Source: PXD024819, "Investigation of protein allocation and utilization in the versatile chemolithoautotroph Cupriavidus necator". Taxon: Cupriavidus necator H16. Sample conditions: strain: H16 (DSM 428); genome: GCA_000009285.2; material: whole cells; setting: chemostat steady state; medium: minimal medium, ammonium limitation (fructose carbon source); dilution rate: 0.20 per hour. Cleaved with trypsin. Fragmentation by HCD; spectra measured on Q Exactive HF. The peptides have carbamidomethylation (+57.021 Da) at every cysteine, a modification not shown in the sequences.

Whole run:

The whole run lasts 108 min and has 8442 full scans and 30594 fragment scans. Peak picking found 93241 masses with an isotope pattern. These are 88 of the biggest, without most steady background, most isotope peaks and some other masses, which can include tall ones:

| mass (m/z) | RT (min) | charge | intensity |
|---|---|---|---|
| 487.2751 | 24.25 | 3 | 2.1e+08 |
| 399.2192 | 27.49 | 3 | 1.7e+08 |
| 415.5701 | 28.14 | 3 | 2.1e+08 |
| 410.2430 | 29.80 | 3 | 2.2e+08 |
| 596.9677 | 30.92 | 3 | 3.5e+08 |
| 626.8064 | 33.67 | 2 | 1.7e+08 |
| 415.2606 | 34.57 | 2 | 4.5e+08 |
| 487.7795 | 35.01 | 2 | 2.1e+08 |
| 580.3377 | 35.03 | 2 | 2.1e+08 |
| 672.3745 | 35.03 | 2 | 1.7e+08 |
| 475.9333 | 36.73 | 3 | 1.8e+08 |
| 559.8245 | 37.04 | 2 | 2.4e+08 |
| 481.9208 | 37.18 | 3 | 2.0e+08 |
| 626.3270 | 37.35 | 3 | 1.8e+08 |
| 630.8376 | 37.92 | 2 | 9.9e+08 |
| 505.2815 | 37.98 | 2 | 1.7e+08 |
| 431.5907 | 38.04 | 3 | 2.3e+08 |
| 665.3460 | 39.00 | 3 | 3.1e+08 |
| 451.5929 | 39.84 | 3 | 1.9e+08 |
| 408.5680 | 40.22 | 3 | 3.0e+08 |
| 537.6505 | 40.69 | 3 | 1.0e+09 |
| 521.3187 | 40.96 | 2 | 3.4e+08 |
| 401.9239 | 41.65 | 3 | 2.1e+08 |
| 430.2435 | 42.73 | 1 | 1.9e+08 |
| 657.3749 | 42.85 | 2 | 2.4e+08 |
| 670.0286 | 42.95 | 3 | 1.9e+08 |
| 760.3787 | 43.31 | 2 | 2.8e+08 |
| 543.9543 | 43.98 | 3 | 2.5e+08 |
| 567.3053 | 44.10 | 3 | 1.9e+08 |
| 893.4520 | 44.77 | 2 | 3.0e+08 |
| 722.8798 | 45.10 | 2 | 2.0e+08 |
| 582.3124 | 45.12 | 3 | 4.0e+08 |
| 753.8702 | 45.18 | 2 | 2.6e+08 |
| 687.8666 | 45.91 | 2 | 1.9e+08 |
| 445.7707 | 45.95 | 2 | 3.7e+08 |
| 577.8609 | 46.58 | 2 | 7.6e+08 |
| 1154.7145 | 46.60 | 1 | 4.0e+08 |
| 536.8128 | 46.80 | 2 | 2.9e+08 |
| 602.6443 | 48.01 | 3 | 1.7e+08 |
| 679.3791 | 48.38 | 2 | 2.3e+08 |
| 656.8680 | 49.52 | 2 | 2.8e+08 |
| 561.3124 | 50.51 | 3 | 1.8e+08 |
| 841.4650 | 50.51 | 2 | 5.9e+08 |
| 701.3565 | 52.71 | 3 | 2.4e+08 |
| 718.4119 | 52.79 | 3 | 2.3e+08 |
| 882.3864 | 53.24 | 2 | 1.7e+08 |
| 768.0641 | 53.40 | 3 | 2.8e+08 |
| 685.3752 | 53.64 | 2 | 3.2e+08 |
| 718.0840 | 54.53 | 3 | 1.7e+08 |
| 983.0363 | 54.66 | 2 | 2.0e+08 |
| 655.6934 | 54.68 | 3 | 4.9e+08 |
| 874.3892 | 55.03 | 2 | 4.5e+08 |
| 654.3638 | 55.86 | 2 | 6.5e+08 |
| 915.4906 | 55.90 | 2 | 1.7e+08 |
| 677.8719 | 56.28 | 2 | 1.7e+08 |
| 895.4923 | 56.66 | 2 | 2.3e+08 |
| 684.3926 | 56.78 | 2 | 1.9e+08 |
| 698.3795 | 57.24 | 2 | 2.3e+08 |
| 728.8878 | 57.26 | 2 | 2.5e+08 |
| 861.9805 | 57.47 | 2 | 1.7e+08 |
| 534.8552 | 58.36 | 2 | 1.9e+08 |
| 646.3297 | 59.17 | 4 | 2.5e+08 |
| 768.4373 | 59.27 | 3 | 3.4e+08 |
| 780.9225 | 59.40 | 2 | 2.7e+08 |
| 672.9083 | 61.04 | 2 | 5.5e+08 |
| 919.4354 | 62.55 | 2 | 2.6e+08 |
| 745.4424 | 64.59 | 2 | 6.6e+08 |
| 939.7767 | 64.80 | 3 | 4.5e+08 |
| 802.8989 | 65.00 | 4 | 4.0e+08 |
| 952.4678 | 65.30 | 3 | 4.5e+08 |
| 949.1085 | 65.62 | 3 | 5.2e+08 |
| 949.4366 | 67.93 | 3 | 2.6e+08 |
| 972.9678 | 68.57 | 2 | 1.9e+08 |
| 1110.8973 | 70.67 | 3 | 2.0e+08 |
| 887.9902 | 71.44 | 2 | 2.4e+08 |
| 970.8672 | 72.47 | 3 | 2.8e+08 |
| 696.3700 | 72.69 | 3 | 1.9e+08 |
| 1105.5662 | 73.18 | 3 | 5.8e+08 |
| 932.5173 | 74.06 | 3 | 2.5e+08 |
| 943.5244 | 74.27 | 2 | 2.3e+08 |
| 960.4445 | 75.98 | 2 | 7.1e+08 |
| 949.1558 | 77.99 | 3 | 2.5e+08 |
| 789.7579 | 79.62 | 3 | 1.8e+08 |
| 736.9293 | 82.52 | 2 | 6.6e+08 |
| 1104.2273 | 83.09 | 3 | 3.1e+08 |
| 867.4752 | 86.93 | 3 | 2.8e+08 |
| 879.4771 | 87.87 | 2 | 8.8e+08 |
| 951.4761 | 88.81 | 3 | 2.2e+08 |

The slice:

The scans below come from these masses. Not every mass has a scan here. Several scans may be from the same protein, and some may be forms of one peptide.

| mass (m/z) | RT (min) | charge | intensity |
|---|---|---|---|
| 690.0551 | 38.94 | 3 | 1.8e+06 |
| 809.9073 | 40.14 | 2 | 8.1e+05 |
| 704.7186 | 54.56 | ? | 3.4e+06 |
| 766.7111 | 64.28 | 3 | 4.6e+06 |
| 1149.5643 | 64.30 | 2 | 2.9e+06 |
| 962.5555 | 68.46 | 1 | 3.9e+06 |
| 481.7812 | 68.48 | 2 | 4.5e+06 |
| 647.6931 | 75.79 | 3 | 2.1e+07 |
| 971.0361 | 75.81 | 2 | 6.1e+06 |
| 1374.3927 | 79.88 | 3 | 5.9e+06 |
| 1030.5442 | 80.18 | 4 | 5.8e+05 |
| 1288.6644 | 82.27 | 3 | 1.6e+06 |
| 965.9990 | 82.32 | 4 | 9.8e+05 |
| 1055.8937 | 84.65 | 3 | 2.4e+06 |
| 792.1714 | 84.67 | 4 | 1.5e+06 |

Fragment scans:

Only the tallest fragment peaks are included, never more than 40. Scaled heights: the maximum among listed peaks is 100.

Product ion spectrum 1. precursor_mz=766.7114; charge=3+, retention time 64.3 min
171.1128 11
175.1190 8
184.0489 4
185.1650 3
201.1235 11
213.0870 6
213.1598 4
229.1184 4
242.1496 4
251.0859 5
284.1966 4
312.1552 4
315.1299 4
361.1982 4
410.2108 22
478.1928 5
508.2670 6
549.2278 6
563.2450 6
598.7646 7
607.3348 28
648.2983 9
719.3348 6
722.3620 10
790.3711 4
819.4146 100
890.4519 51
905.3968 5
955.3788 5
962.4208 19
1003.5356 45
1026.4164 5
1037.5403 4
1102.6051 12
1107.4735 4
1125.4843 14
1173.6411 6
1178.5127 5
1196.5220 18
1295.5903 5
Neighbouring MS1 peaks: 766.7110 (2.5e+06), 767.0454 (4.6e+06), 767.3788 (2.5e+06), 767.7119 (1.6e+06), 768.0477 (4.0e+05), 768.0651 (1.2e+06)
Peptide candidates: {"AVADQYAADGYAVLAPDVFWR": "99%"}
Fragment matches: y1 175.1190, y2 361.1982, y3 508.2670, y4 607.3348, y5 722.3620, y6 819.4146, y6++ 410.2108, y7 890.4519, y8 1003.5356, y9 1102.6051, y10 1173.6411, b2 171.1128, b3 242.1496, b6 648.2983, b7 719.3348, b8 790.3711, b9 905.3968, b10 962.4208, b11 1125.4843, b12 1196.5220, b13 1295.5903, b11-H2O 1107.4735, b12-H2O 1178.5127, internal VL-CO 185.1650, internal PD 213.0870, internal VL 213.1598, internal AVL 284.1966, internal PDV 312.1552, internal ADQ 315.1299, internal ADQY 478.1928

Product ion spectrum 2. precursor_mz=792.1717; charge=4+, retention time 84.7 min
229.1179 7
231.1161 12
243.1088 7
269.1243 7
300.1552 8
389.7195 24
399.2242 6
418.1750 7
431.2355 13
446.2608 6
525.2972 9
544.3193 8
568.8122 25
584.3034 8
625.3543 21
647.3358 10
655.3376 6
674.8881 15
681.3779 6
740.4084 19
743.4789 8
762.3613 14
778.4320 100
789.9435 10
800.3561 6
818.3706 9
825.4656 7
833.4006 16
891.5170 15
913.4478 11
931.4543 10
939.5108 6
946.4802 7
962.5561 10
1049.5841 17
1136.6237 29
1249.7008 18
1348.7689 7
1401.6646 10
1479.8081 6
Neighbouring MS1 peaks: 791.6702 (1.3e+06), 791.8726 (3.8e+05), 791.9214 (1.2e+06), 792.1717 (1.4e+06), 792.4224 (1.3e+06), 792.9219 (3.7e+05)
Peptide candidates: {"GASAMATDLLGGQIDLAVMVLSSALPHIQAGR at M+2": "99%"}
Fragment matches: y4 431.2355, y5 544.3193, y6 681.3779, y7 778.4320, y7++ 389.7195, y8 891.5170, y8++ 446.2608, y9 962.5561, y10 1049.5841, y10++ 525.2972, y11 1136.6237, y11++ 568.8122, y12 1249.7008, y12++ 625.3543, y13 1348.7689, y13++ 674.8881, y14 1479.8081, y14++ 740.4084, y15++ 789.9435, y16++ 825.4656, y18++ 939.5108, b5 418.1750, b9 818.3706, b10 931.4543, b15 1401.6646, b4-H2O 269.1243, b9-H2O 800.3561, b10-H2O 913.4478, internal DL 229.1179, internal VM 231.1161, internal GGQ 243.1088, internal DLA 300.1552, internal DLLG 399.2242

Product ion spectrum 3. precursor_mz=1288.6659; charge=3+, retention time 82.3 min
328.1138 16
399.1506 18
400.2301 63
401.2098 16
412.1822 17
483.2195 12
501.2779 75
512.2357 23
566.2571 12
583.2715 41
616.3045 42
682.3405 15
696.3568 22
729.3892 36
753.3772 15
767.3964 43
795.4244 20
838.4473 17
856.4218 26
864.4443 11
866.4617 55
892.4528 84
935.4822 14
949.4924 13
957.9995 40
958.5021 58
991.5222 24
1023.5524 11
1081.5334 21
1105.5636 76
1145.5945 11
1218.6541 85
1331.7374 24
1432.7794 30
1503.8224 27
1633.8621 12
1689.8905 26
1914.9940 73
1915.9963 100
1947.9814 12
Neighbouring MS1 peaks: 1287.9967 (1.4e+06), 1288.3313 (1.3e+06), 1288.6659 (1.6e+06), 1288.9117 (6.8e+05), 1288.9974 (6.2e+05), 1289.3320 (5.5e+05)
Peptide candidates: {"LAVPDDALAPLAAWLDANGAPQGEATLLNVYLDTPER at M+3": "60%"}
Fragment matches: y3 401.2098, y14 1633.8621, y17 1915.9963, y17++ 958.5021, b7 682.3405, b8 795.4244, b9 866.4617, b13 1218.6541, y17-H2O++ 949.4924, internal PDD 328.1138, internal PDDA 399.1506, internal PQGE 412.1822, internal PQGEA 483.2195, internal PDDAL 512.2357, internal PDDALA 583.2715

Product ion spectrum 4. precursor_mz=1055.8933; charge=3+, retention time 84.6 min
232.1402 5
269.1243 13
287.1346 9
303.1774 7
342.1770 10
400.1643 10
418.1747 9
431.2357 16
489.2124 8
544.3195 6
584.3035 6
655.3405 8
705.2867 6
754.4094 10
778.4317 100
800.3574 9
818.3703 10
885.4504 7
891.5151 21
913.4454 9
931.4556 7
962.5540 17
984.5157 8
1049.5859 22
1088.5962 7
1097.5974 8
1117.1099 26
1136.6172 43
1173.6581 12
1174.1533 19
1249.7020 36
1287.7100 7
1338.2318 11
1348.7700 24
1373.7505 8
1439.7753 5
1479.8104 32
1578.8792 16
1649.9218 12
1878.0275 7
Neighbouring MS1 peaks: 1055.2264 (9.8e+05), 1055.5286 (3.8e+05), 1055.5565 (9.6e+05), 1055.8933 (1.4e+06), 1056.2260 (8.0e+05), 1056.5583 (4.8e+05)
Peptide candidates: {"GASAMATDLLGGQIDLAVMVLSSALPHIQAGR at M+2": "99%"}
Fragment matches: y2 232.1402, y3 303.1774, y4 431.2357, y5 544.3195, y7 778.4317, y8 891.5151, y9 962.5540, y10 1049.5859, y11 1136.6172, y12 1249.7020, y13 1348.7700, y14 1479.8104, y15 1578.8792, y16 1649.9218, y18 1878.0275, y21++ 1088.5962, y22++ 1117.1099, y23++ 1173.6581, y25++ 1287.7100, y26++ 1338.2318, y27++ 1373.7505, b4 287.1346, b5 418.1747, b6 489.2124, b8 705.2867, b9 818.3703, b10 931.4556, b4-H2O 269.1243, b5-H2O 400.1643, b9-H2O 800.3574, b10-H2O 913.4454, y23++ 13C 1174.1533

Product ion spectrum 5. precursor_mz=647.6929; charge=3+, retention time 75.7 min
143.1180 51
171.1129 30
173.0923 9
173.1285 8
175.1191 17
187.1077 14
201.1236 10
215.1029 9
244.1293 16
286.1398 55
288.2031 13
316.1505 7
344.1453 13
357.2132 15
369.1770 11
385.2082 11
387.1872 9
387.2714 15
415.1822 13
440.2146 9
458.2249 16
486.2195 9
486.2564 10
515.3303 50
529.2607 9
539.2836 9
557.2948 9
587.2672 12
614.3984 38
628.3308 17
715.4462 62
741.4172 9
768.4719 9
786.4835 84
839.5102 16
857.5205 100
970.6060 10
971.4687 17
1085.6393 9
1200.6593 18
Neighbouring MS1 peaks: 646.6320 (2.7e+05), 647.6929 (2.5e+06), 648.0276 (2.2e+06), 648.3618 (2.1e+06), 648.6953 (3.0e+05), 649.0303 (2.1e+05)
Peptide candidates: {"AVDVTAALDDIAATVQVLR": "99%"}
Fragment matches: y1 175.1191, y2 288.2031, y3 387.2714, y4 515.3303, y5 614.3984, y6 715.4462, y7 786.4835, y8 857.5205, y9 970.6060, y10 1085.6393, y11 1200.6593, b2 171.1129, b3 286.1398, b4 385.2082, b5 486.2564, b6 557.2948, b7 628.3308, b8 741.4172, b10 971.4687, y7-H2O 768.4719, y8-H2O 839.5102, b6-H2O 539.2836, a2 143.1180, a4 357.2132, internal TA 173.0923, internal VT-CO 173.1285, internal VD-CO 187.1077, internal VT 201.1236, internal VD 215.1029, internal TAA 244.1293, internal DVT 316.1505, internal LDD 344.1453, internal DVTA 387.1872, internal ALDD 415.1822

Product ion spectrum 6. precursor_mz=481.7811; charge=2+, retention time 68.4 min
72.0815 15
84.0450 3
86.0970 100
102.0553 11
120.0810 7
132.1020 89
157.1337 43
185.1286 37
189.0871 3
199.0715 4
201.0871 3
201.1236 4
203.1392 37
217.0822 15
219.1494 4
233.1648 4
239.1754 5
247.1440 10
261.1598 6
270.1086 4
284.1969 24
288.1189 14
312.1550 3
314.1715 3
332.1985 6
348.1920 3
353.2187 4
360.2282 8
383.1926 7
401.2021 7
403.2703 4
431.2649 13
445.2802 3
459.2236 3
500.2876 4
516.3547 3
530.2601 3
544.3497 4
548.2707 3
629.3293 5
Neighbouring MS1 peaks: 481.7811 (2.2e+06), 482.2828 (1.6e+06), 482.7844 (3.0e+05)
Peptide candidates: {"ALVFLSEAL": "99%"}
Fragment matches: y1 132.1020, y2 203.1392, b2 185.1286, b3 284.1969, b4 431.2649, b5 544.3497, y3-H2O 314.1715, y4-H2O 401.2021, a2 157.1337, a4 403.2703, a5 516.3547, internal SE-CO 189.0871, internal SE-H2O 199.0715, internal EA 201.0871, internal LS 201.1236, internal SE 217.0822, internal VF-CO 219.1494, internal FL-CO 233.1648, internal VF 247.1440, internal FL 261.1598, internal SEA-H2O 270.1086, internal SEA 288.1189, internal FLS 348.1920, internal LVF 360.2282, Imm-V 72.0815, Imm-E-H2O 84.0450, Imm-L/I 86.0970, Imm-E 102.0553, Imm-F 120.0810

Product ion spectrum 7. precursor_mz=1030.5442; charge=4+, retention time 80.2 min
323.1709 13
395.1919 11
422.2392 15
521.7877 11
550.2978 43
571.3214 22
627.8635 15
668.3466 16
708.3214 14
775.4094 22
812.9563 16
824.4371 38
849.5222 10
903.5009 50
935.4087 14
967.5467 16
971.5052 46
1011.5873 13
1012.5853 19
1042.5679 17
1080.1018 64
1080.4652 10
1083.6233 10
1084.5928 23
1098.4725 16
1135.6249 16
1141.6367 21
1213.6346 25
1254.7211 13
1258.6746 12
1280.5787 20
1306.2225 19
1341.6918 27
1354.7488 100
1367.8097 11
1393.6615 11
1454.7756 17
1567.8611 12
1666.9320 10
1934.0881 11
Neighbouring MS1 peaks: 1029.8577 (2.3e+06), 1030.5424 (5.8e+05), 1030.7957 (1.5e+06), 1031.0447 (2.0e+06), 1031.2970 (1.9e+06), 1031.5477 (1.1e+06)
Peptide candidates: {"VDTAAGSFDAYLSLPPAGVQPGAPGIVLLQEIFGVNEHIR": "90%"}
Fragment matches: y5 668.3466, y7 824.4371, y8 971.5052, y9 1084.5928, y10 1213.6346, y11 1341.6918, y12 1454.7756, y13 1567.8611, y14 1666.9320, y17 1934.0881, y17++ 967.5467, y20++ 1080.1018, y25++ 1306.2225, y26++ 1354.7488, y26+++ 903.5009, b10 935.4087, b11 1098.4725, y21-NH3++ 1135.6249, b11-H2O 1080.4652, b13-H2O 1280.5787, b14-H2O 1393.6615, internal PPAG 323.1709, internal PPAGV 422.2392, internal PPAGVQ 550.2978

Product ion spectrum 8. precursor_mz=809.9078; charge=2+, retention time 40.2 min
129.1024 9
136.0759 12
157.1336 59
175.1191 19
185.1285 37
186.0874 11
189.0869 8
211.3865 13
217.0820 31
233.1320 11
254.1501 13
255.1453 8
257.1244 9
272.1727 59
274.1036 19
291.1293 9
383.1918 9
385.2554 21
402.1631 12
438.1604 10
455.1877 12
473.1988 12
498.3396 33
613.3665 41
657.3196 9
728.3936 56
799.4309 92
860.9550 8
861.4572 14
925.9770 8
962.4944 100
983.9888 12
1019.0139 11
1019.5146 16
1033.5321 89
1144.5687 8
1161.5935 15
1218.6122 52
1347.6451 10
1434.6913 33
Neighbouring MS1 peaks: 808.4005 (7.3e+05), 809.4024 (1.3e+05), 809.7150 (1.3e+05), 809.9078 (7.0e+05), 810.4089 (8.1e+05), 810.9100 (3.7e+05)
Peptide candidates: {"TAGRAEAPAHQAPDAR": "60%"}
Fragment matches: y1 175.1191, y10 1033.5321, b10 962.4944, b12 1161.5935, b12-NH3 1144.5687

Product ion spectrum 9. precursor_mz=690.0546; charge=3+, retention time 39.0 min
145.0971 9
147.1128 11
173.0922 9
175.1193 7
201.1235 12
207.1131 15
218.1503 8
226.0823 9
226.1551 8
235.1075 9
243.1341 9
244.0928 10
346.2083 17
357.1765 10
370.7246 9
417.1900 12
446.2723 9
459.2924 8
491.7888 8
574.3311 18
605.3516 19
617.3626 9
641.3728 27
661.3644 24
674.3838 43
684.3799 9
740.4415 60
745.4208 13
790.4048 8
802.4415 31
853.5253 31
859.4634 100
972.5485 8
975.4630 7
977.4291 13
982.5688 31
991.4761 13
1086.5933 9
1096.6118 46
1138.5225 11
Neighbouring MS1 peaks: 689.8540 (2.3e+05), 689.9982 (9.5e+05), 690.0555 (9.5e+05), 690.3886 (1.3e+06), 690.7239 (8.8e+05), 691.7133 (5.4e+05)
Peptide candidates: {"RLGQSVVIENLGGAGGTIGAAK": "99%"}
Fragment matches: y1 147.1128, y2 218.1503, y3++ 145.0971, y4 346.2083, y5 459.2924, y7 617.3626, y8 674.3838, y9 745.4208, y10 802.4415, y11 859.4634, y12 972.5485, y13 1086.5933, b6 641.3728, b7 740.4415, b7++ 370.7246, b8 853.5253, b9 982.5688, b9++ 491.7888, b10 1096.6118, b11++ 605.3516, y2-NH3 201.1235, precursor-NH3+++ 684.3799, internal EN-H2O 226.0823, internal IE 243.1341, internal EN 244.0928, internal IEN 357.1765
Probable co-eluting peptide: GETYHFELVSNESGAGITR, charge 3, m/z 689.66; its peaks: y1 175.1193, y4 446.2723, y6 574.3311, y7 661.3644, y8 790.4048, y10 991.4761

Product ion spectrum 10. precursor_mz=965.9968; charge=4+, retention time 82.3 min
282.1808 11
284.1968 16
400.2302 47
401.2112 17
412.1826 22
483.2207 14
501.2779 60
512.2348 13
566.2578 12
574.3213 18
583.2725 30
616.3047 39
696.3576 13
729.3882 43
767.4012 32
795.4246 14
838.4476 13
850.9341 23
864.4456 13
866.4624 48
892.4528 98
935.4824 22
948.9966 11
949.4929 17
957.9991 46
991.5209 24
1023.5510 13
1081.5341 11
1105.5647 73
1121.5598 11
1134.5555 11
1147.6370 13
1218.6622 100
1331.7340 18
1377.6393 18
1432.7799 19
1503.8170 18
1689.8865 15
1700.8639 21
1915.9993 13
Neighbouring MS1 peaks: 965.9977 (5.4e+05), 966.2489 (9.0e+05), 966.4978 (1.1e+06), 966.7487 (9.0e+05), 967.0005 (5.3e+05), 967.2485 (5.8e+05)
Peptide candidates: {"LAVPDDALAPLAAWLDANGAPQGEATLLNVYLDTPQR at M+1": "90%"}
Fragment matches: y3 400.2302, y4 501.2779, y5 616.3047, y6 729.3882, y7 892.4528, y8 991.5209, y9 1105.5647, y11 1331.7340, y12 1432.7799, y13 1503.8170, y15 1689.8865, y17++ 957.9991, b3 284.1968, b8 795.4246, b9 866.4624, b12 1147.6370, b13 1218.6622, y17-H2O++ 948.9966, y17-NH3++ 949.4929, internal LAP 282.1808, internal PQGE 412.1826, internal PQGEA 483.2207, internal PDDAL 512.2348, internal PDDALA 583.2725

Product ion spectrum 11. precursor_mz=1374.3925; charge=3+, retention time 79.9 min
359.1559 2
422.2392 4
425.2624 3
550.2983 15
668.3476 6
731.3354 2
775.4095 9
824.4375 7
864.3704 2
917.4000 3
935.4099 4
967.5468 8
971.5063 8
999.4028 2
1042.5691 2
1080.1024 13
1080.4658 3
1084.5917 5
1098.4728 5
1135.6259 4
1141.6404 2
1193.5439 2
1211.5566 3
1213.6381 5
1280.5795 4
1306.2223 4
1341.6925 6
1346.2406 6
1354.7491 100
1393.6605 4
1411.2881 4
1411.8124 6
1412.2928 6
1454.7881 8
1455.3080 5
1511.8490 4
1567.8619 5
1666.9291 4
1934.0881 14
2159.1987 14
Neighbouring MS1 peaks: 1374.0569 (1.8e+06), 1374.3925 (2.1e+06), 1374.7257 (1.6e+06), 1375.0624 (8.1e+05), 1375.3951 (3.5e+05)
Peptide candidates: {"VDTAAGSFDAYLSLPPAGVQPGAPGIVLLQEIFGVNEHIR at M+2": "90%"}
Fragment matches: y3 425.2624, y5 668.3476, y7 824.4375, y8 971.5063, y9 1084.5917, y10 1213.6381, y11 1341.6925, y12 1454.7881, y13 1567.8619, y14 1666.9291, y17 1934.0881, y17++ 967.5468, y20 2159.1987, y20++ 1080.1024, y25++ 1306.2223, y26++ 1354.7491, y27++ 1411.2881, b9 864.3704, b10 935.4099, b11 1098.4728, b12 1211.5566, y21-NH3++ 1135.6259, y26-NH3++ 1346.2406, b8-H2O 731.3354, b10-H2O 917.4000, b11-H2O 1080.4658, b12-H2O 1193.5439, b13-H2O 1280.5795, b14-H2O 1393.6605, internal DTAA 359.1559, internal PPAGV 422.2392, internal PPAGVQ 550.2983

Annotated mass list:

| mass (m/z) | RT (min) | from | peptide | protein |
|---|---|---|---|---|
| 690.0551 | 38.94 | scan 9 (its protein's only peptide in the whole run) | RLGQSVVIENLGGAGGTIGAAK | Probable extra-cytoplasmic solute receptor (Q0KFH8) (rests on one peptide) |
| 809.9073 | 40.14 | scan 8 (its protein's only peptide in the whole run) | TAGRAEAPAHQAPDAR (uncertain) | Uncharacterized protein (A0A367PR07), if the peptide is right (rests on one peptide) |
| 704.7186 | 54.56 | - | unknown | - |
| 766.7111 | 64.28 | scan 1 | AVADQYAADGYAVLAPDVFWR | Dienelactone hydrolase family protein (Q0K4U8) |
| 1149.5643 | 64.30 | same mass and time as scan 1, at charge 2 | AVADQYAADGYAVLAPDVFWR | Dienelactone hydrolase family protein (Q0K4U8) |
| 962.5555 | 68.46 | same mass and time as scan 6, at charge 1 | ALVFLSEAL | Dienelactone hydrolase family protein (Q0K4U8) |
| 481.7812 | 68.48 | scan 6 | ALVFLSEAL | Dienelactone hydrolase family protein (Q0K4U8) |
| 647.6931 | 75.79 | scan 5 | AVDVTAALDDIAATVQVLR | Dienelactone hydrolase family protein (Q0K4U8) |
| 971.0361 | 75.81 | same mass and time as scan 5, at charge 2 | AVDVTAALDDIAATVQVLR | Dienelactone hydrolase family protein (Q0K4U8) |
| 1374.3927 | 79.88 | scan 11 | VDTAAGSFDAYLSLPPAGVQPGAPGIVLLQEIFGVNEHIR at M+2 | Dienelactone hydrolase family protein (Q0K4U8) |
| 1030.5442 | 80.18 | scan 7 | VDTAAGSFDAYLSLPPAGVQPGAPGIVLLQEIFGVNEHIR | Dienelactone hydrolase family protein (Q0K4U8) |
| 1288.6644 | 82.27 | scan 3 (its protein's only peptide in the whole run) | LAVPDDALAPLAAWLDANGAPQGEATLLNVYLDTPER at M+3 (uncertain) | CYTH domain-containing protein (A0A1K0JGQ7), if the peptide is right (rests on one peptide) |
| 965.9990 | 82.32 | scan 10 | LAVPDDALAPLAAWLDANGAPQGEATLLNVYLDTPQR at M+1 | - |
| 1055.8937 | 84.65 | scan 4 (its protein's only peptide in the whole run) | GASAMATDLLGGQIDLAVMVLSSALPHIQAGR at M+2 | Probable extra-cytoplasmic solute receptor (Q0KFH8) (rests on one peptide) |
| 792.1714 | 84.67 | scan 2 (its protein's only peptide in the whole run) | GASAMATDLLGGQIDLAVMVLSSALPHIQAGR at M+2 | Probable extra-cytoplasmic solute receptor (Q0KFH8) (rests on one peptide) |

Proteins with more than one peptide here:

- Scans 1, 5, 6, 7 and 11: 4 peptides of Dienelactone hydrolase family protein (H16_B0175, Q0K4U8). These scans cover residues 12-72, 95-113 and 228-236 of its 236 residues.
- Scans 2, 4 and 9: 2 peptides of Probable extra-cytoplasmic solute receptor (H16_A0091, Q0KFH8). These scans cover residues 56-77 and 185-216 of its 322 residues.